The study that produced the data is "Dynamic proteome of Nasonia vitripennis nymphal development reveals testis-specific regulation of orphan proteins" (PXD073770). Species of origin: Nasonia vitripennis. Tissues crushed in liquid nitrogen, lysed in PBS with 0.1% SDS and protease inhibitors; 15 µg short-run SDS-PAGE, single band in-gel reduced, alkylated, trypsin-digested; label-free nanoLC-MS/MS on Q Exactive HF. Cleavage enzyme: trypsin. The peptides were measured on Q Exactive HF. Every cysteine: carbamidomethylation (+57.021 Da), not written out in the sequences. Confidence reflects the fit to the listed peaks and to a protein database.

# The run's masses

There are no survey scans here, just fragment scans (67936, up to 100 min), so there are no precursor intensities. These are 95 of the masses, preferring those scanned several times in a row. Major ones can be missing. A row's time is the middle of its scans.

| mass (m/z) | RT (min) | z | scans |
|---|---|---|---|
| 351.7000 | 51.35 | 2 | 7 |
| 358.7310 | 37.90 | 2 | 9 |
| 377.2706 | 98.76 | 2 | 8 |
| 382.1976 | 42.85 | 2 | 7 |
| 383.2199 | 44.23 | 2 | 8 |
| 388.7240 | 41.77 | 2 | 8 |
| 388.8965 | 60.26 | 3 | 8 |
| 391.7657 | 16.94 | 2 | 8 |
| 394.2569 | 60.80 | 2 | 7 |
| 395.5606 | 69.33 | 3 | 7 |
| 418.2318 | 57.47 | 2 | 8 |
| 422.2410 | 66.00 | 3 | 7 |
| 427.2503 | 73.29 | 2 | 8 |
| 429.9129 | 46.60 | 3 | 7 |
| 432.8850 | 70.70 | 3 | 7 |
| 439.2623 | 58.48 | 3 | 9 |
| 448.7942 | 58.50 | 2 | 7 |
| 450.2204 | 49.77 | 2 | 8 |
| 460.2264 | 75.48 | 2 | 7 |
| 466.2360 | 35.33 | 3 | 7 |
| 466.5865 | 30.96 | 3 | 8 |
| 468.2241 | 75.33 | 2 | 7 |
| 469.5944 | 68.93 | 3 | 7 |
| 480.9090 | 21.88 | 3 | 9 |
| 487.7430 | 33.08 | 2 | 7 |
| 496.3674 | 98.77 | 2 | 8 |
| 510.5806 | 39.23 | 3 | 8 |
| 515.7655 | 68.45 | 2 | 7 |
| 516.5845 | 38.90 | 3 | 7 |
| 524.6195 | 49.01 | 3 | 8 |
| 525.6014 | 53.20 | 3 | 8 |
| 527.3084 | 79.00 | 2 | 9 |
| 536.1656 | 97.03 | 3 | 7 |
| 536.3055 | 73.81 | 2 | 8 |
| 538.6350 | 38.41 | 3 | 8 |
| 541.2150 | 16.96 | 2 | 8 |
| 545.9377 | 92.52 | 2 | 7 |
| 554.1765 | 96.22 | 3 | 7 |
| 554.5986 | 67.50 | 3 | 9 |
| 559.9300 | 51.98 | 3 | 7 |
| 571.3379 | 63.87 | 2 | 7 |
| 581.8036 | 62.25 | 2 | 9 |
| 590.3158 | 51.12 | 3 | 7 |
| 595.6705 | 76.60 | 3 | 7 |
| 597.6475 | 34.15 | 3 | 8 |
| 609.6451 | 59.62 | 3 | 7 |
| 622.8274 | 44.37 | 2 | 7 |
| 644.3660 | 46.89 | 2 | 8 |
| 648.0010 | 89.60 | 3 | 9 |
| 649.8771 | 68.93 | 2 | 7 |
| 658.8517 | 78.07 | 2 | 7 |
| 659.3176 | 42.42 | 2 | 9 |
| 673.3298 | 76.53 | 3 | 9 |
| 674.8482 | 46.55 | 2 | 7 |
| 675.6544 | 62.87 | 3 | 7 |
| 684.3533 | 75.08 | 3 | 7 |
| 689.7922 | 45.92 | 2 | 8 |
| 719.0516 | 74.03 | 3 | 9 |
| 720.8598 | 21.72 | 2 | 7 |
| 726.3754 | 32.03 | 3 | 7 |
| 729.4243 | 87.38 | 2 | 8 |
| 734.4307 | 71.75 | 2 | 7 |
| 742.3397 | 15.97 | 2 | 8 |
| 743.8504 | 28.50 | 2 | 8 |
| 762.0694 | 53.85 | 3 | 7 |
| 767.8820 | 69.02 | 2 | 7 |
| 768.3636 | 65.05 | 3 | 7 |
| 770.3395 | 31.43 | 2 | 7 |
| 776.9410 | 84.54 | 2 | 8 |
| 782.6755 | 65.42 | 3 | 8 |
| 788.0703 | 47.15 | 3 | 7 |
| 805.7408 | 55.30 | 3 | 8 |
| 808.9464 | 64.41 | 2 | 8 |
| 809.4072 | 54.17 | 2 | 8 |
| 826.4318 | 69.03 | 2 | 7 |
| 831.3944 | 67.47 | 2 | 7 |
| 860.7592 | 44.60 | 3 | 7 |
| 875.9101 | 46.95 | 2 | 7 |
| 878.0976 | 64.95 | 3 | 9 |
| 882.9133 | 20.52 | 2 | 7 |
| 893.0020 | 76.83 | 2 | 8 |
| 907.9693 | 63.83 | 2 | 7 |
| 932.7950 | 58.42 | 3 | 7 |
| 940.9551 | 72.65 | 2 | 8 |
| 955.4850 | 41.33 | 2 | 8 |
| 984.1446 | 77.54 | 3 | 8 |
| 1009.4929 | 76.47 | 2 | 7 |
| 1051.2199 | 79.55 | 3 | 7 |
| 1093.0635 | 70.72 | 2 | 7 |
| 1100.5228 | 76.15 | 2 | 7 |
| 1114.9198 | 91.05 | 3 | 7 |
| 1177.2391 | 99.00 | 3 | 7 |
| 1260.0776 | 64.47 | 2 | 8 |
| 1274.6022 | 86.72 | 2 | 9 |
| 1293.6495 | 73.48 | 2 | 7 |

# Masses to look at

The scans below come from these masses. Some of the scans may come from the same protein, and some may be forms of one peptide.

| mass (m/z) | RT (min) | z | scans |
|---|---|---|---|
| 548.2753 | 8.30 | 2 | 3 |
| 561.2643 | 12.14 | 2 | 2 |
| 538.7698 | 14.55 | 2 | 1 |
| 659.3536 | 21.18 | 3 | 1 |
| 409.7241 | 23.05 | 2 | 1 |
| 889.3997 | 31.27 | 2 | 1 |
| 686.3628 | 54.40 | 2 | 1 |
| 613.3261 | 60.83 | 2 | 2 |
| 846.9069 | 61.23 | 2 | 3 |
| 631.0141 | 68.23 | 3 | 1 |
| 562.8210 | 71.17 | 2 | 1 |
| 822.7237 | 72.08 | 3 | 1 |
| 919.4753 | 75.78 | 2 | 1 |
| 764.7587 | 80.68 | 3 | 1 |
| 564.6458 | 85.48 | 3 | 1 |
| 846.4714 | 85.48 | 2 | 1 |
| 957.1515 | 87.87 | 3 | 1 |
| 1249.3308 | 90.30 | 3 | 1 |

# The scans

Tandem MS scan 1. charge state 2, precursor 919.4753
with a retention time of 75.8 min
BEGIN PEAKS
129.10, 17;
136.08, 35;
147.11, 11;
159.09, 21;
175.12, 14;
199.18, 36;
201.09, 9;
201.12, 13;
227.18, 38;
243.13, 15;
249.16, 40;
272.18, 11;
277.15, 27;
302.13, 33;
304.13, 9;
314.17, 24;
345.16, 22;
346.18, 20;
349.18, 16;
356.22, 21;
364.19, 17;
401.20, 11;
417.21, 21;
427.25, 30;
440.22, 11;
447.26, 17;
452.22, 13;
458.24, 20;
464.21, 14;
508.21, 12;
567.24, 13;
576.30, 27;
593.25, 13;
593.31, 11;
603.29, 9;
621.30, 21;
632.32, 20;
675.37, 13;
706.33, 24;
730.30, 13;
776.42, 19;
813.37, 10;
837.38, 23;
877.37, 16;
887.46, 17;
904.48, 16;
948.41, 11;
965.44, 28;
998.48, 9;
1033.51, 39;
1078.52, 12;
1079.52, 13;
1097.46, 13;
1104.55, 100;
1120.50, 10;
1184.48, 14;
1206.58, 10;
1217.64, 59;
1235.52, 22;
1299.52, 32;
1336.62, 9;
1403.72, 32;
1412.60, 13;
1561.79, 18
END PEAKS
Best candidate: IYSAWIAEQTVENSVK
ID confidence: 0.90
Protein: Transmembrane protein 214-A (A0A7M7G2A7)
Assigned peaks: 129.10 y1-H2O+; 136.08 imm. Y; 147.11 y1+; 159.09 imm. W; 201.09 AE internal; 201.12 TV internal; 249.16 a2+; 277.15 b2+; 314.17 IAE internal; 345.16 SAW internal; 346.18 b3-H2O+; 364.19 b3+; 417.21 b4-H2O+; 447.26 y4+; 458.24 SAWI internal; 508.21 YSAW internal; 576.30 y5+; 593.31 a5+; 603.29 b5-H2O+; 621.30 b5+; 675.37 y6+; 776.42 y7+; 904.48 y8+; 1033.51 y9+; 1104.55 y10+; 1217.64 y11+; 1403.72 y12+; 1561.79 y14+
Probable second peptide in the scan: SDVVTDTQNEQSLEQIQMLEDSSR (3+), giving 175.12 y1+; 302.13 b3+; 349.18 y3+; 401.20 b4+; 464.21 y4+; 593.25 y5+; 706.33 y6+; 837.38 y7+; 965.44 y8+; 1078.52 y9+; 1206.58 y10+

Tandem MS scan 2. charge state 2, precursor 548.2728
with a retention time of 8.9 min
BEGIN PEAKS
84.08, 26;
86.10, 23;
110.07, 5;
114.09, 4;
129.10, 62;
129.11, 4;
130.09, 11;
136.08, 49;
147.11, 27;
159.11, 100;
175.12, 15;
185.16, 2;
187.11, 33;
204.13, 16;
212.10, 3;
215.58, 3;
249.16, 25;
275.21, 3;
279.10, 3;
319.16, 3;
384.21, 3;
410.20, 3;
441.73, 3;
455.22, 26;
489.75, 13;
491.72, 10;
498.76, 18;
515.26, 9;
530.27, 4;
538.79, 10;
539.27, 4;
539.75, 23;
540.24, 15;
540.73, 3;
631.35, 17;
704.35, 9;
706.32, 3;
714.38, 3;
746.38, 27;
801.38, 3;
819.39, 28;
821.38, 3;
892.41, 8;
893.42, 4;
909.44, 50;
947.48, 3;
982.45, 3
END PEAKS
Best candidate: SVYDANNGKK
ID confidence: 0.75
Other possibilities: another sequence or form (0.25)
Protein: Toll-interacting protein (100115445, A0A7M7H7Z1), if the peptide is right
Assigned peaks: 84.08 imm. K-NH3; 129.10 y1-H2O+; 130.09 y1-NH3+; 136.08 imm. Y; 147.11 y1+; 159.11 a2+; 187.11 b2+; 275.21 y2+; 279.10 YD internal; 455.22 y8++; 539.27 precursor-H2O++; 631.35 y6+; 746.38 y7+; 892.41 y8-NH3+; 909.44 y8+

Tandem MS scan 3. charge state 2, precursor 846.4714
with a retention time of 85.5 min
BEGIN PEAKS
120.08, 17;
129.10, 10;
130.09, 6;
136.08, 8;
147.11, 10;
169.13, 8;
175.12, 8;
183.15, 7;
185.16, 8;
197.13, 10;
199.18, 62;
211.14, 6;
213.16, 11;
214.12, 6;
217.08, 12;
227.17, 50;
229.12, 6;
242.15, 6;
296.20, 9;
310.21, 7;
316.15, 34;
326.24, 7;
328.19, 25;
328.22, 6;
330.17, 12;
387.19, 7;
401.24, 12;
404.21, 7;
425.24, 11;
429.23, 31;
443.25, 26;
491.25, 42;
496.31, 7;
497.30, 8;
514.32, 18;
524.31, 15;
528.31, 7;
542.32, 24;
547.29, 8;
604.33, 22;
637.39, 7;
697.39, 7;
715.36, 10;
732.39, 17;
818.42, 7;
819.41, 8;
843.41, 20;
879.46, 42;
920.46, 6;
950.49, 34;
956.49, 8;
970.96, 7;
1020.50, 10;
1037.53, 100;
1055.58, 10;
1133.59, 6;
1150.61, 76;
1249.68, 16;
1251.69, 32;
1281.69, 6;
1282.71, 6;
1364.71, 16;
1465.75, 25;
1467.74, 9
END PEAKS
Best candidate: LLTDVLSAFQLSQEK
ID confidence: 0.90
Protein: Transmembrane protein 214-A (A0A7M7G2A7)
Assigned peaks: 120.08 imm. F; 129.10 y1-H2O+; 130.09 y1-NH3+; 147.11 y1+; 185.16 VL-CO internal; 199.18 a2+; 213.16 VL internal; 217.08 TD internal; 227.17 b2+; 242.15 QL internal; 310.21 b3-H2O+; 316.15 TDV internal; 328.19 DVL internal; 328.22 b3+; 330.17 LTD internal; 387.19 y3-NH3+; 404.21 y3+; 425.24 b4-H2O+; 429.23 LTDV internal; 443.25 b4+; 491.25 y4+; 514.32 a5+; 524.31 b5-H2O+; 542.32 b5+; 604.33 y5+; 637.39 b6-H2O+; 715.36 y6-NH3+; 732.39 y6+; 879.46 y7+; 950.49 y8+; 1020.50 y9-NH3+; 1037.53 y9+; 1133.59 y10-NH3+; 1150.61 y10+; 1249.68 y11+; 1364.71 y12+; 1465.75 y13+

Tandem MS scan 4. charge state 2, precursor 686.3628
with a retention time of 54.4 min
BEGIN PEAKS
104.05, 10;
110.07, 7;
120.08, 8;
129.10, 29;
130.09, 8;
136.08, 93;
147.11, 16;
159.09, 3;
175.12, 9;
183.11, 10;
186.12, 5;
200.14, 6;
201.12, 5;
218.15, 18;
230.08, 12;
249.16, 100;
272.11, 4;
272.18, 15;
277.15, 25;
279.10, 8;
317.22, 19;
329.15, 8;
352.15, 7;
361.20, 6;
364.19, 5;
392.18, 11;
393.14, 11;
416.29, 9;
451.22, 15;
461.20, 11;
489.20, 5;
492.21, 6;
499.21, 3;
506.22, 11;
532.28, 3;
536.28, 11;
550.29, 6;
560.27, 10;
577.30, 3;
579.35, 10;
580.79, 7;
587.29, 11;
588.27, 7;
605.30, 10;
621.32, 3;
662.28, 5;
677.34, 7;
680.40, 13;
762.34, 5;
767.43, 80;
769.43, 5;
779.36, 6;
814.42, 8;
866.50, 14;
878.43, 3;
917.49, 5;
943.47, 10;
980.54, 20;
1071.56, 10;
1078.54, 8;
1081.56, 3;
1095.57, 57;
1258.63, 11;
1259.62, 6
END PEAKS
Best candidate: LYDNVSTYVVAK
ID confidence: 0.99
Protein: Transmembrane protein 214-A (A0A7M7G2A7)
Assigned peaks: 129.10 y1-H2O+; 130.09 y1-NH3+; 136.08 imm. Y; 147.11 y1+; 200.14 y2-H2O+; 201.12 y2-NH3+; 218.15 y2+; 230.08 DN internal; 249.16 a2+; 277.15 b2+; 279.10 YD internal; 317.22 y3+; 329.15 DNV internal; 352.15 STY internal; 364.19 a3+; 392.18 b3+; 393.14 YDN internal; 416.29 y4+; 451.22 VSTY internal; 489.20 b4-NH3+; 492.21 YDNV internal; 506.22 b4+; 577.30 a5+; 579.35 y5+; 605.30 b5+; 680.40 y6+; 767.43 y7+; 866.50 y8+; 980.54 y9+; 1078.54 y10-NH3+; 1095.57 y10+; 1258.63 y11+

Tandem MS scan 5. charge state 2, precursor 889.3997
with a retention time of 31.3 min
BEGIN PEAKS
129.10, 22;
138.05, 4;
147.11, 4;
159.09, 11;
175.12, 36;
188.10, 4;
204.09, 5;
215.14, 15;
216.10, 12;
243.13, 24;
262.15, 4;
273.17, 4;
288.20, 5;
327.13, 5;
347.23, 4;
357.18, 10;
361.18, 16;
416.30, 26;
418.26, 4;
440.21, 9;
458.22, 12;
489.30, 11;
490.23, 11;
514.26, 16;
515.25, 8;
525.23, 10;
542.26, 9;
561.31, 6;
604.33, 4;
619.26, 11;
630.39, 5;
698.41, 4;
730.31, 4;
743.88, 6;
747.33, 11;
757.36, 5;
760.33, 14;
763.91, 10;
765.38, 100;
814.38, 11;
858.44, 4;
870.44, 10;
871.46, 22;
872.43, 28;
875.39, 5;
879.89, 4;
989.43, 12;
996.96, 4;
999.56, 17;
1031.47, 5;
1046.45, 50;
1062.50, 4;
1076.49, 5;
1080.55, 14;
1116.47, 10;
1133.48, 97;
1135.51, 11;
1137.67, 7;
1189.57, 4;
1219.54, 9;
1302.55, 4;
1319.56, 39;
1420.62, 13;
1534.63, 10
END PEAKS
Best candidate: IENTWSGNQQEEADR at M+1
ID confidence: 0.99
Protein: Toll-interacting protein (100115445, A0A7M7H7Z1)
Assigned peaks: 159.09 imm. W; 175.12 y1+; 188.10 NT-CO internal; 215.14 a2+; 216.10 NT internal; 243.13 b2+; 357.18 b3+; 361.18 y3+; 440.21 b4-H2O+; 458.22 b4+; 490.23 y4+; 619.26 y5+; 730.31 y6-NH3+; 747.33 y6+; 875.39 y7+; 879.89 precursor-H2O++; 989.43 y8+; 1046.45 y9+; 1116.47 y10-NH3+; 1133.48 y10+; 1302.55 y11-NH3+; 1319.56 y11+; 1420.62 y12+; 1534.63 y13+

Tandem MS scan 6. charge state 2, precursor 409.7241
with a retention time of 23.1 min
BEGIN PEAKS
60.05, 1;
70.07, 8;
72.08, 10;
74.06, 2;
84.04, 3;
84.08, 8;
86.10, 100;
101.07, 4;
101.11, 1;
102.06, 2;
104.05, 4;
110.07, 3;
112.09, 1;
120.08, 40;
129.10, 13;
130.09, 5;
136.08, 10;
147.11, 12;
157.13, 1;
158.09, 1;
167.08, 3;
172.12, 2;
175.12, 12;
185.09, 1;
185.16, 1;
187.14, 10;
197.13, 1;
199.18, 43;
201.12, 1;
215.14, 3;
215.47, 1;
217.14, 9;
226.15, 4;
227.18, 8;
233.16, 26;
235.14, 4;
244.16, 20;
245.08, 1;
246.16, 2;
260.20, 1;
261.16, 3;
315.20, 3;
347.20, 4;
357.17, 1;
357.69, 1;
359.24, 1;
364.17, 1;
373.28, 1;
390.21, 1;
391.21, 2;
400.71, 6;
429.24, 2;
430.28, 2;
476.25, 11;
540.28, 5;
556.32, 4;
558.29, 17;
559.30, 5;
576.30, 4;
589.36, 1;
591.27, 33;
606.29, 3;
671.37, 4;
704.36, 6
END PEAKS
Best candidate: FIENAPK
ID confidence: 0.99
Protein: Transmembrane protein 214-A (A0A7M7G2A7)
Assigned peaks: 70.07 imm. P; 84.04 imm. E-H2O; 84.08 imm. K-NH3; 86.10 imm. L/I; 101.11 imm. K; 102.06 imm. E; 120.08 imm. F; 129.10 y1-H2O+; 130.09 y1-NH3+; 147.11 y1+; 226.15 y2-H2O+; 233.16 a2+; 244.16 y2+; 261.16 b2+; 315.20 y3+; 429.24 y4+; 540.28 y5-H2O+; 558.29 y5+; 671.37 y6+

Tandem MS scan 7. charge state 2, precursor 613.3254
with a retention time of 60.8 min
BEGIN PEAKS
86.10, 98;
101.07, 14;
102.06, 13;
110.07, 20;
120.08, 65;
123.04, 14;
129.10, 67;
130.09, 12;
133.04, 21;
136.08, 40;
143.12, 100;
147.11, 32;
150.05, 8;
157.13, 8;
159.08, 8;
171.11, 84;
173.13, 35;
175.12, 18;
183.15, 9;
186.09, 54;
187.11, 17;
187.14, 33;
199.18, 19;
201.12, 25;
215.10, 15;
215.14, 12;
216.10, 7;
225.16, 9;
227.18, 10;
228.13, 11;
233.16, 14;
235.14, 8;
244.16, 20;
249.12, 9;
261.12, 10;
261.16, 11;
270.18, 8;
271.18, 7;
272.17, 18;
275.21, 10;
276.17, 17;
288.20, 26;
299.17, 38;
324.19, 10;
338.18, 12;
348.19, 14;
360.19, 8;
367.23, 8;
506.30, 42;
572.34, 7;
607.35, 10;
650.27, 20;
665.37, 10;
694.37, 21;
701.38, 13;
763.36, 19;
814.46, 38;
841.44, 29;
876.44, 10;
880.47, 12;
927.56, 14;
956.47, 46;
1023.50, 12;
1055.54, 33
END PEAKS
Best candidate: AVVDFSTPYVK
ID confidence: 0.99
Protein: Transmembrane protein 214-A (A0A7M7G2A7)
Assigned peaks: 120.08 imm. F; 129.10 y1-H2O+; 130.09 y1-NH3+; 136.08 imm. Y; 143.12 a2+; 147.11 y1+; 171.11 b2+; 270.18 b3+; 360.19 PYV internal; 506.30 y4+; 607.35 y5+; 694.37 y6+; 841.44 y7+; 956.47 y8+; 1055.54 y9+
Probable second peptide in the scan: TVFLIGDSDTR (2+), giving 175.12 y1+; 201.12 b2+; 276.17 y2+; 348.19 b3+; 650.27 y6+; 763.36 y7+; 876.44 y8+; 1023.50 y9+

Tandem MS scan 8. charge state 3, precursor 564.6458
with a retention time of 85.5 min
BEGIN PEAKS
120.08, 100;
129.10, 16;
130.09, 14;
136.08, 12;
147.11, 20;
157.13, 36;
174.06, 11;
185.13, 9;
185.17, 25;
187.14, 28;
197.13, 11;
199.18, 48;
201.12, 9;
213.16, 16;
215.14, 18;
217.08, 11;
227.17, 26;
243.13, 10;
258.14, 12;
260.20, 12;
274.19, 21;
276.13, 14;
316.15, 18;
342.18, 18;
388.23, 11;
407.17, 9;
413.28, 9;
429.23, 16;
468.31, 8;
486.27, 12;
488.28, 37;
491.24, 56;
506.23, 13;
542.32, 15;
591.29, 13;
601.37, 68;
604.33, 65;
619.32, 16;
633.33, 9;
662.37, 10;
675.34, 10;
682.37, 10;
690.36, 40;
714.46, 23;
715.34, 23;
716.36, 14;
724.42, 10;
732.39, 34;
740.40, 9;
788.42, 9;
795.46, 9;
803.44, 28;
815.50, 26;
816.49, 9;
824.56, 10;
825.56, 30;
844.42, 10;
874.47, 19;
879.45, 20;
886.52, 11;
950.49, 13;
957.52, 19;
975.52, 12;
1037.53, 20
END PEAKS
Same neutral mass as scan 3, at another charge and at about the same time. Shared peaks include scan 3's b5+, y1+, y4+, y5+, y6+, y7+, y8+ and y9+.
Best candidate: LLTDVLSAFQLSQEK
ID confidence: 0.99
Protein: Transmembrane protein 214-A (A0A7M7G2A7)
Assigned peaks: 120.08 imm. F; 129.10 y1-H2O+; 130.09 y1-NH3+; 147.11 y1+; 199.18 a2+; 227.17 b2+; 258.14 y2-H2O+; 316.15 TDV internal; 429.23 LTDV internal; 491.24 y4+; 542.32 b5+; 604.33 y5+; 724.42 b7-H2O+; 732.39 y6+; 795.46 b8-H2O+; 879.45 y7+; 950.49 y8+; 1037.53 y9+
Probable second peptide in the scan: AIGPHDVLATLLNNLK (3+), giving 185.13 b2+; 260.20 y2+; 488.28 y4+; 591.29 b6+; 601.37 y5+; 690.36 b7+; 803.44 b8+; 815.50 y7+; 874.47 b9+; 975.52 b10+

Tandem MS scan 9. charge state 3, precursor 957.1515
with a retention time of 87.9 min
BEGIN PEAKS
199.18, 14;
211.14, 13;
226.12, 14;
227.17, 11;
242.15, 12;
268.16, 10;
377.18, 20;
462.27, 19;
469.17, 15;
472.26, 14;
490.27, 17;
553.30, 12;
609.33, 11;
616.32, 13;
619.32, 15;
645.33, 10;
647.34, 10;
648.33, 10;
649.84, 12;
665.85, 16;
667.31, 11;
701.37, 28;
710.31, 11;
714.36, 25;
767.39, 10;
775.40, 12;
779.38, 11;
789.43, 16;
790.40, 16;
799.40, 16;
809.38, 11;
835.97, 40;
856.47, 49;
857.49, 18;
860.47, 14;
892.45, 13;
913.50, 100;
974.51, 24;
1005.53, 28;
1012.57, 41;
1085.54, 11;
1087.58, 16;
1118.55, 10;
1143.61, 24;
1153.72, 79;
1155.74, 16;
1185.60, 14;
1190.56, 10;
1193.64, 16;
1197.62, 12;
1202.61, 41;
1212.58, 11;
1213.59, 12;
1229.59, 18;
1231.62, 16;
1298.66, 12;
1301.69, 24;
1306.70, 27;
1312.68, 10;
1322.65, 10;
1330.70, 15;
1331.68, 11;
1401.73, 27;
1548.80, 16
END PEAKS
Best candidate: none found
A peptide near this m/z would explain some peaks: ILNGELDHLPEVAFYM[+15.9949]VGPIEEVAAK (3+), giving 227.17 b2+; 856.47 y8+; 892.45 b8+; 913.50 y9+; 1005.53 b9+; 1012.57 y10+; 1330.70 b12+; 1401.73 b13+; 1548.80 b14+

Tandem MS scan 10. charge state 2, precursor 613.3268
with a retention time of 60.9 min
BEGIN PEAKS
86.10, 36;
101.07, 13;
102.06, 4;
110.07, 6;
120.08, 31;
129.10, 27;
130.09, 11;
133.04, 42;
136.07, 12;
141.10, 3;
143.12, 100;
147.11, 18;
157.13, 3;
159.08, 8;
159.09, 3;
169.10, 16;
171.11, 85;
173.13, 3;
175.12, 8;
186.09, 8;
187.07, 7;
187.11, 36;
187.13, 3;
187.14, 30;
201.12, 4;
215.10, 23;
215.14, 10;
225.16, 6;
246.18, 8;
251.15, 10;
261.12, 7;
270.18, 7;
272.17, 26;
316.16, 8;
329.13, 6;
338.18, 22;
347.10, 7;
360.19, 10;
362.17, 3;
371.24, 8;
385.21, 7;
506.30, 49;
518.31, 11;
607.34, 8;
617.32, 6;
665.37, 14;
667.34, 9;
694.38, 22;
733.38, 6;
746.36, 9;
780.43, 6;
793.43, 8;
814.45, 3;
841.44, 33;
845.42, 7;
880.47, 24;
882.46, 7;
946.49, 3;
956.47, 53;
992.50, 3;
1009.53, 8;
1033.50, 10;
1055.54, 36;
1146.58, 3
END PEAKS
The same precursor as scan 7 and at about the same time. The peaks in common include scan 7's b3+, y1+, y4+, y5+, y6+, y7+, y8+ and y9+.
Best candidate: AVVDFSTPYVK
ID confidence: 0.99
Protein: Transmembrane protein 214-A (A0A7M7G2A7)
Assigned peaks: 120.08 imm. F; 129.10 y1-H2O+; 130.09 y1-NH3+; 136.07 imm. Y; 143.12 a2+; 147.11 y1+; 171.11 b2+; 187.11 VD-CO internal; 215.10 VD internal; 246.18 y2+; 261.12 PY internal; 270.18 b3+; 360.19 PYV internal; 362.17 VDF internal; 385.21 b4+; 506.30 y4+; 607.34 y5+; 694.38 y6+; 841.44 y7+; 956.47 y8+; 1055.54 y9+

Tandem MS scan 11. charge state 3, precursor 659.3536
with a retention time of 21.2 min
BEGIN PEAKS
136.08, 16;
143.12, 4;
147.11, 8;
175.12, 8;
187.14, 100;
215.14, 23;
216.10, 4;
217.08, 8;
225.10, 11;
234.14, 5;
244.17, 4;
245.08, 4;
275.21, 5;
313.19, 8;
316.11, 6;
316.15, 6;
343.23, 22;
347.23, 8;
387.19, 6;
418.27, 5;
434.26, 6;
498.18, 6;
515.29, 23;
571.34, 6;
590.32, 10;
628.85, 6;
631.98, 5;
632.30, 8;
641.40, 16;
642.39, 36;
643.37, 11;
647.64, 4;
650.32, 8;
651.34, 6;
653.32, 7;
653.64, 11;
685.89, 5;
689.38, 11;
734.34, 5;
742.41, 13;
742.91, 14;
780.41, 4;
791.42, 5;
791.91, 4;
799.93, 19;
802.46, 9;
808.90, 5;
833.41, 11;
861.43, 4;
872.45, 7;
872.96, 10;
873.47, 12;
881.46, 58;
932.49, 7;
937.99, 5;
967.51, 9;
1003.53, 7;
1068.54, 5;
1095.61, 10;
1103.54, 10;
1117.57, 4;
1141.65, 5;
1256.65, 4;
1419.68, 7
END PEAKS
Best candidate: TLYDNLDGNKENKKPVK
ID confidence: 0.99
Protein: Transmembrane protein 214-A (A0A7M7G2A7)
Assigned peaks: 136.08 imm. Y; 147.11 y1+; 187.14 a2+; 215.14 b2+; 343.23 y3+; 571.34 y10++; 628.85 y11++; 742.41 y13++; 742.91 y13++ isotope; 799.93 y14++; 808.90 b14-NH3++; 872.45 y15-H2O++; 872.96 y15-H2O++ isotope; 881.46 y15++; 937.99 y16++

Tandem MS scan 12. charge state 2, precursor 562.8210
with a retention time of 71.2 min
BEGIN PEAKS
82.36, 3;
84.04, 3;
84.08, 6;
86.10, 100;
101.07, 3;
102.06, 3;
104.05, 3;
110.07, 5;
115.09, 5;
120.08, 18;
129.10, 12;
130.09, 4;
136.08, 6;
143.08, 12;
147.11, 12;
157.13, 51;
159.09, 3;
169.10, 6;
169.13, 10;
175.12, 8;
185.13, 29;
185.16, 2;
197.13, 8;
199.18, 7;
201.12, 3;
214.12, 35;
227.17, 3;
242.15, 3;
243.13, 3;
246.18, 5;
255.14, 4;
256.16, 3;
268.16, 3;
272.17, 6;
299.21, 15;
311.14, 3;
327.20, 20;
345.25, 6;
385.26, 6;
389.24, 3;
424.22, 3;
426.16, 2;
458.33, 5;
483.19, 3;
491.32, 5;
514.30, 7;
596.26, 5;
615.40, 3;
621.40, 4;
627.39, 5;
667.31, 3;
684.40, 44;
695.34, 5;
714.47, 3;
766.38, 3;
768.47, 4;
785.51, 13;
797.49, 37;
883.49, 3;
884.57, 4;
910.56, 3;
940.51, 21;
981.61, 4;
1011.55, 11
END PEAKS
Best candidate: LAGDFYLVVK
ID confidence: 0.99
Protein: Transmembrane protein 214-A (A0A7M7G2A7)
Assigned peaks: 84.08 imm. K-NH3; 86.10 imm. L/I; 120.08 imm. F; 129.10 y1-H2O+; 130.09 y1-NH3+; 136.08 imm. Y; 147.11 y1+; 157.13 a2+; 185.13 b2+; 242.15 b3+; 246.18 y2+; 311.14 FY internal; 345.25 y3+; 424.22 FYL internal; 458.33 y4+; 483.19 GDFY internal; 621.40 y5+; 667.31 b6+; 768.47 y6+; 883.49 y7+; 940.51 y8+; 1011.55 y9+
Probable second peptide in the scan: AAAIIGIEIPR (2+), giving 143.08 b2+; 175.12 y1+; 214.12 b3+; 272.17 y2+; 327.20 b4+; 385.26 y3+; 514.30 y4+; 627.39 y5+; 684.40 y6+; 797.49 y7+; 981.61 y9+

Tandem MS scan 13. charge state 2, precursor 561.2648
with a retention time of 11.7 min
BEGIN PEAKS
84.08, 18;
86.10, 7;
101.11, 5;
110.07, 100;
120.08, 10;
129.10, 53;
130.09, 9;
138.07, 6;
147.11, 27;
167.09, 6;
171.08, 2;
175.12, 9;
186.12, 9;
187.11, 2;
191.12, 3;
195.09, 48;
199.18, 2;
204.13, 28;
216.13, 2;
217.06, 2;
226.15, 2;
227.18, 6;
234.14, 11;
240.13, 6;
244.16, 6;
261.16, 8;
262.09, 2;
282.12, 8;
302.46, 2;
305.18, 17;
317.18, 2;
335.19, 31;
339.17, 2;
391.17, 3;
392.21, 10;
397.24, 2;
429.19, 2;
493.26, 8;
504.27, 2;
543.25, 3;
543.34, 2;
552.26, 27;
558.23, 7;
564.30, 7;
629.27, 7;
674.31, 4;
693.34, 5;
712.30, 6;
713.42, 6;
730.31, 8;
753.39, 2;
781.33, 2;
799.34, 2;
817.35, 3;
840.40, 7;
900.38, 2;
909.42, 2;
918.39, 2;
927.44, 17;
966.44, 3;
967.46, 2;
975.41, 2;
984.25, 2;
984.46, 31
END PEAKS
Best candidate: HGSFEATSTGK
ID confidence: 0.99
Protein: Transmembrane protein 214-A (A0A7M7G2A7)
Assigned peaks: 84.08 imm. K-NH3; 101.11 imm. K; 110.07 imm. H; 120.08 imm. F; 129.10 y1-H2O+; 130.09 y1-NH3+; 147.11 y1+; 167.09 a2+; 186.12 y2-H2O+; 187.11 y2-NH3+; 195.09 b2+; 204.13 y2+; 282.12 b3+; 305.18 y3+; 392.21 y4+; 429.19 b4+; 493.26 y5+; 552.26 precursor-H2O++; 558.23 b5+; 564.30 y6+; 629.27 b6+; 693.34 y7+; 712.30 b7-H2O+; 730.31 b7+; 799.34 b8-H2O+; 817.35 b8+; 840.40 y8+; 900.38 b9-H2O+; 909.42 y9-H2O+; 918.39 b9+; 927.44 y9+; 966.44 y10-H2O+; 975.41 b10+; 984.46 y10+

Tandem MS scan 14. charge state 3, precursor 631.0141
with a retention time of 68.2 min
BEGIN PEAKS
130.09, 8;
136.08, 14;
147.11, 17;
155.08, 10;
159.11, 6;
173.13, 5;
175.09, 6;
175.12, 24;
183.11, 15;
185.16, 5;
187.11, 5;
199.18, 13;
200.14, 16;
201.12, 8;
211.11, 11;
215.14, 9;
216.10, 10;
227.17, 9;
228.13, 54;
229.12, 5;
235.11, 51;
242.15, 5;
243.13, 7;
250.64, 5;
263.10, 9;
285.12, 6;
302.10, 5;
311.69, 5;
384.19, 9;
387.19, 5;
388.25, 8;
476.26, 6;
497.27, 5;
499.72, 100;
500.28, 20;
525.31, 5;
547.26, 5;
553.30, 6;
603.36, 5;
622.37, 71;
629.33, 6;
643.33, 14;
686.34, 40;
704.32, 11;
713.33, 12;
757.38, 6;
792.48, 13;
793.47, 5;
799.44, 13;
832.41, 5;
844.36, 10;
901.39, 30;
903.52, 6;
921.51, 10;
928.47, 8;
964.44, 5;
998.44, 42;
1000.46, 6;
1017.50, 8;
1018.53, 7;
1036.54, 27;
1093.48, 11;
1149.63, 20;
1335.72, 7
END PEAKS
Best candidate: LNISQSVIDEGIPHLQK
ID confidence: 0.99
Protein: Transmembrane protein 214-A (A0A7M7G2A7)
Assigned peaks: 130.09 y1-NH3+; 147.11 y1+; 200.14 a2+; 211.11 b2-NH3+; 228.13 b2+; 302.10 DEG internal; 311.69 y5++; 388.25 y3+; 525.31 y4+; 622.37 y5+; 792.48 y7+; 921.51 y8+; 1018.53 y9-H2O+; 1036.54 y9+; 1149.63 y10+; 1335.72 y12+
Probable second peptide in the scan: DPTKDFPYEIGEPIDR (3+), giving 175.12 y1+; 500.28 y4+; 629.33 y5+; 686.34 y6+; 704.32 b6+; 928.47 y8+; 964.44 b8+; 1093.48 b9+

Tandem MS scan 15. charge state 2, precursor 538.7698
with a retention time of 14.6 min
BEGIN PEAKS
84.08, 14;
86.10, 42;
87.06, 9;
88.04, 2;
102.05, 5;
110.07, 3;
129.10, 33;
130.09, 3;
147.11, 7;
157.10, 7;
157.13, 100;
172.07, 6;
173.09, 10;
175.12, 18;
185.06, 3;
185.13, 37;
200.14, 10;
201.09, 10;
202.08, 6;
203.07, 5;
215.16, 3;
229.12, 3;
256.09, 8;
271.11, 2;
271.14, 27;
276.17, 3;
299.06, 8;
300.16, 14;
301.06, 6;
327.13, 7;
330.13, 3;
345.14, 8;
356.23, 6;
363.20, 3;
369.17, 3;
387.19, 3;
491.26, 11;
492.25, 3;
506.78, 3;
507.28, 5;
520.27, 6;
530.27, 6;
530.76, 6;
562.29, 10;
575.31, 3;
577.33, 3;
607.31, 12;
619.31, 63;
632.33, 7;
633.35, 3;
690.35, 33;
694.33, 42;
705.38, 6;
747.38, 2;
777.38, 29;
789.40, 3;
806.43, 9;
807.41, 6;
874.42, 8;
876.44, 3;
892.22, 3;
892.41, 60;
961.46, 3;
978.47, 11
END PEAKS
Best candidate: AIDSAGATNTR
ID confidence: 0.99
Protein: Transmembrane protein 214-A (A0A7M7G2A7)
Assigned peaks: 86.10 imm. L/I; 87.06 imm. N; 88.04 imm. D; 157.13 a2+; 173.09 AT internal; 175.12 y1+; 185.06 DS-H2O internal; 185.13 b2+; 203.07 DS internal; 229.12 ID internal; 276.17 y2+; 300.16 b3+; 369.17 b4-H2O+; 387.19 b4+; 491.26 y4+; 562.29 y5+; 619.31 y6+; 690.35 y7+; 777.38 y8+; 892.41 y9+

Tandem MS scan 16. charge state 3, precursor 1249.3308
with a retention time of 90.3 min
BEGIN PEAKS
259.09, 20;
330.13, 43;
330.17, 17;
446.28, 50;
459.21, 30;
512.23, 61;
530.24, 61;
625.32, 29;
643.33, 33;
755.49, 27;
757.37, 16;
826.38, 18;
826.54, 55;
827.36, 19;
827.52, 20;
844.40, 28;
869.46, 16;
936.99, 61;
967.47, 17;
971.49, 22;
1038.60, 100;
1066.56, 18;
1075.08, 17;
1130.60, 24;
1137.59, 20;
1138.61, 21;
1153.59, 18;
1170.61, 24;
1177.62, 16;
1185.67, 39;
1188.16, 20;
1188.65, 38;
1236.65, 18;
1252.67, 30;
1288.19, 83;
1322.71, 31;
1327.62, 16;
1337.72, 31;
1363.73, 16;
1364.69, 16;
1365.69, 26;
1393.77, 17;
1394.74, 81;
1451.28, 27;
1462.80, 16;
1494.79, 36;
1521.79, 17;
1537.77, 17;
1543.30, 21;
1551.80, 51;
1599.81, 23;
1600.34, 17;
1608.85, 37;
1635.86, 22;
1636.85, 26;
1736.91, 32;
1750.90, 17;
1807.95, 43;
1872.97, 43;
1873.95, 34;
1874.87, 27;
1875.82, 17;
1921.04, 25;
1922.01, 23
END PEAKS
Best candidate: SIEEALNSINVAEVQNLLATNQAHFPDAPLVWLK at M+1
ID confidence: 0.99
Protein: Transmembrane protein 214-A (A0A7M7G2A7)
Assigned peaks: 259.09 EE internal; 330.13 EEA internal; 330.17 b3+; 446.28 y3+; 459.21 b4+; 512.23 b5-H2O+; 530.24 b5+; 625.32 b6-H2O+; 643.33 b6+; 755.49 y6+; 757.37 b7+; 826.38 b8-H2O+; 844.40 b8+; 1038.60 y9+; 1138.61 y20++; 1153.59 b11-NH3+; 1170.61 b11+; 1185.67 y10+; 1188.16 y21++; 1252.67 y22++; 1288.19 y23++; 1322.71 y11+; 1337.72 y24++; 1393.77 y12+; 1394.74 y25++; 1451.28 y26++; 1494.79 y27++; 1543.30 y28-NH3++; 1551.80 y28++; 1635.86 y14+; 1636.85 y14+ isotope; 1736.91 y15+; 1807.95 y16+; 1872.97 precursor++; 1921.04 y17+

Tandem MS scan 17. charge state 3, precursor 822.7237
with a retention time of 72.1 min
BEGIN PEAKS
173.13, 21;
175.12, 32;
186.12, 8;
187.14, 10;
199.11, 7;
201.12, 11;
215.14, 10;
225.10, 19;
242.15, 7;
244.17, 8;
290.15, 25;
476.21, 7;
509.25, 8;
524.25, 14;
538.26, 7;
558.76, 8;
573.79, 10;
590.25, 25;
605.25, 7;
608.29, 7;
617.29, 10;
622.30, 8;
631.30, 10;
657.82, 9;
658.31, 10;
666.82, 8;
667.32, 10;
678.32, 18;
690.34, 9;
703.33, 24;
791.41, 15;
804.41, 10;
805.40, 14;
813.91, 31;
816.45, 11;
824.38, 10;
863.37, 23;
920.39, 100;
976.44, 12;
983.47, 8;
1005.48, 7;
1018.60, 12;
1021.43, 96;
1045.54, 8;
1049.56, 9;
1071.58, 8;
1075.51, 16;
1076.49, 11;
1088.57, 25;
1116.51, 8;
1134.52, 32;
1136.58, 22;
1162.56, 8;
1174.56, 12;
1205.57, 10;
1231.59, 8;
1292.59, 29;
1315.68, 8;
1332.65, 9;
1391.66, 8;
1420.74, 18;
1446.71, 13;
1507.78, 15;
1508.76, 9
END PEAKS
Best candidate: TPENYKNEVVSALTGCLNADDR
ID confidence: 0.99
Protein: Transmembrane protein 214-A (A0A7M7G2A7)
Assigned peaks: 175.12 y1+; 187.14 LT-CO internal; 199.11 b2+; 215.14 LT internal; 290.15 y2+; 476.21 y4+; 538.26 b9++; 558.76 y10-H2O++; 590.25 y5+; 605.25 b5+; 622.30 b11-H2O++; 631.30 b11++; 657.82 b12-H2O++; 658.31 b12-NH3++; 666.82 b12++; 667.32 b12++ isotope; 703.33 y6+; 863.37 y7+; 920.39 y8+; 976.44 b8+; 1021.43 y9+; 1075.51 b9+; 1116.51 y10-H2O+; 1134.52 y10+; 1174.56 b10+; 1205.57 y11+; 1292.59 y12+; 1332.65 b12+; 1391.66 y13+

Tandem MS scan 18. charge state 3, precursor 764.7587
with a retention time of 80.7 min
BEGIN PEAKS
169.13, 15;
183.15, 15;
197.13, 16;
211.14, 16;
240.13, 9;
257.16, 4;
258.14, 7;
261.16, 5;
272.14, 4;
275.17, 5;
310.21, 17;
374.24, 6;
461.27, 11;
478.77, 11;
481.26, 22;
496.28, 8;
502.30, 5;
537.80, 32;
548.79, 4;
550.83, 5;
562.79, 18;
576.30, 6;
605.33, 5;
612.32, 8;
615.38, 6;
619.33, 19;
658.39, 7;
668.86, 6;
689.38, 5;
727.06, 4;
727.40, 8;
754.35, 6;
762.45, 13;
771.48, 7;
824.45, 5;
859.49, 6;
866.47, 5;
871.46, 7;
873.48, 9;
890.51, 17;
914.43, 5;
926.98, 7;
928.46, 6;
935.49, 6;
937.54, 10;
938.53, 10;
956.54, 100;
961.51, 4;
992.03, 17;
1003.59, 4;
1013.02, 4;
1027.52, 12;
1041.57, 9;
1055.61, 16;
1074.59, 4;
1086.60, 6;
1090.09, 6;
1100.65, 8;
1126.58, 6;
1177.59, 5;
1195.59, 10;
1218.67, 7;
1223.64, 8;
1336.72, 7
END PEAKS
Best candidate: IPVIQASVEHYVPGLLDSVQK
ID confidence: 0.99
Protein: Transmembrane protein 214-A (A0A7M7G2A7)
Assigned peaks: 169.13 PV-CO internal; 183.15 a2+; 197.13 PV internal; 211.14 b2+; 257.16 y2-H2O+; 258.14 y2-NH3+; 275.17 y2+; 310.21 b3+; 374.24 y3+; 461.27 y4+; 478.77 y9++; 496.28 PGLLD internal; 537.80 b10++; 576.30 y5+; 619.33 b11++; 668.86 b12++; 689.38 y6+; 727.06 y20+++; 727.40 y20+++ isotope; 859.49 y8+; 871.46 y16++; 926.98 y17-NH3++; 935.49 y17++; 937.54 b9+; 938.53 y9-H2O+; 956.54 y9+; 992.03 y18++; 1041.57 y19++; 1055.61 y10+; 1074.59 b10+; 1090.09 y20++; 1218.67 y11+; 1336.72 b12+

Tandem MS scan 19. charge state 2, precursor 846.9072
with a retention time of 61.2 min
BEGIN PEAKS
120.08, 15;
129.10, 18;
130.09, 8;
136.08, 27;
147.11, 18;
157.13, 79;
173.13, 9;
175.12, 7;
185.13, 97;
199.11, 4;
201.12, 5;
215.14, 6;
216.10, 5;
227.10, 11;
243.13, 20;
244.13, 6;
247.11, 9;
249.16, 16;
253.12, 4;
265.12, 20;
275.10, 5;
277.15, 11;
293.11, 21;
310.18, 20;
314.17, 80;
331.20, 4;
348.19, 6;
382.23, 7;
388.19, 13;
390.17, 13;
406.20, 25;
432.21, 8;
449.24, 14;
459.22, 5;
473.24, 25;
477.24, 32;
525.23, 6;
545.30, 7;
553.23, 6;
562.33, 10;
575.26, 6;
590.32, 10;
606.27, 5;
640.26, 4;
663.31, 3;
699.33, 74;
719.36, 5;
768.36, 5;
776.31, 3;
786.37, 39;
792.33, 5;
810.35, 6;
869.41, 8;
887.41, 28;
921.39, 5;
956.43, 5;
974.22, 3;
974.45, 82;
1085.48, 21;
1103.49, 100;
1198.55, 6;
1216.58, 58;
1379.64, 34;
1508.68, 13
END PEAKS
Best candidate: ALEYLESTSPEYYK
ID confidence: 0.99
Protein: Transmembrane protein 214-A (A0A7M7G2A7)
Assigned peaks: 129.10 y1-H2O+; 130.09 y1-NH3+; 136.08 imm. Y; 147.11 y1+; 157.13 a2+; 185.13 b2+; 199.11 PE-CO internal; 215.14 LE-CO internal; 227.10 PE internal; 243.13 LE internal; 249.16 YL-CO internal; 265.12 EY-CO internal; 275.10 EY-H2O internal; 277.15 YL internal; 293.11 EY internal; 310.18 y2+; 314.17 b3+; 388.19 LEY-H2O internal; 390.17 PEY internal; 406.20 LEY internal; 459.22 b4-H2O+; 473.24 y3+; 477.24 b4+; 553.23 PEYY internal; 590.32 b5+; 699.33 y5+; 719.36 b6+; 768.36 y6-H2O+; 786.37 y6+; 869.41 y7-H2O+; 887.41 y7+; 974.45 y8+; 1085.48 y9-H2O+; 1103.49 y9+; 1216.58 y10+; 1379.64 y11+; 1508.68 y12+

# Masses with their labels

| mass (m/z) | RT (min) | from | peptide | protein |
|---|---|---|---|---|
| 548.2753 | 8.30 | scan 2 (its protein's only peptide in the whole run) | SVYDANNGKK (uncertain) | Toll-interacting protein (A0A7M7H7Z1), if the peptide is right (rests on one peptide) |
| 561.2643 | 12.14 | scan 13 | HGSFEATSTGK | Transmembrane protein 214-A (A0A7M7G2A7) |
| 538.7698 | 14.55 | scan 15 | AIDSAGATNTR | Transmembrane protein 214-A (A0A7M7G2A7) |
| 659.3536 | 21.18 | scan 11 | TLYDNLDGNKENKKPVK | Transmembrane protein 214-A (A0A7M7G2A7) |
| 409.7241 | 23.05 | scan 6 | FIENAPK | Transmembrane protein 214-A (A0A7M7G2A7) |
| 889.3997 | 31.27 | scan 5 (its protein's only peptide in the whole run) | IENTWSGNQQEEADR at M+1 | Toll-interacting protein (A0A7M7H7Z1) (rests on one peptide) |
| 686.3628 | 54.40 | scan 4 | LYDNVSTYVVAK | Transmembrane protein 214-A (A0A7M7G2A7) |
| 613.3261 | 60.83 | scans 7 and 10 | AVVDFSTPYVK | Transmembrane protein 214-A (A0A7M7G2A7) |
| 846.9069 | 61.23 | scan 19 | ALEYLESTSPEYYK | Transmembrane protein 214-A (A0A7M7G2A7) |
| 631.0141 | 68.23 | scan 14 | LNISQSVIDEGIPHLQK | Transmembrane protein 214-A (A0A7M7G2A7) |
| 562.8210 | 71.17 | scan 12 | LAGDFYLVVK | Transmembrane protein 214-A (A0A7M7G2A7) |
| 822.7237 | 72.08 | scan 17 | TPENYKNEVVSALTGCLNADDR | Transmembrane protein 214-A (A0A7M7G2A7) |
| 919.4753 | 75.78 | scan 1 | IYSAWIAEQTVENSVK | Transmembrane protein 214-A (A0A7M7G2A7) |
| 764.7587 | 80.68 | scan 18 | IPVIQASVEHYVPGLLDSVQK | Transmembrane protein 214-A (A0A7M7G2A7) |
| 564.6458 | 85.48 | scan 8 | LLTDVLSAFQLSQEK | Transmembrane protein 214-A (A0A7M7G2A7) |
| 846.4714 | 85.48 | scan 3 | LLTDVLSAFQLSQEK | Transmembrane protein 214-A (A0A7M7G2A7) |
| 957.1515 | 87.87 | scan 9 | not assigned | - |
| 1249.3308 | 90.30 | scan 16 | SIEEALNSINVAEVQNLLATNQAHFPDAPLVWLK at M+1 | Transmembrane protein 214-A (A0A7M7G2A7) |

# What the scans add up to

- Scans 1, 3, 4, 6, 7, 8, 10, 11, 12, 13, 14, 15, 16, 17, 18 and 19: 14 peptides of Transmembrane protein 214-A (A0A7M7G2A7). These scans cover residues 34-40, 52-68, 104-137, 179-189, 321-337, 365-386, 424-438, 498-508, 533-567, 573-605 and 616-631 of its 683 residues.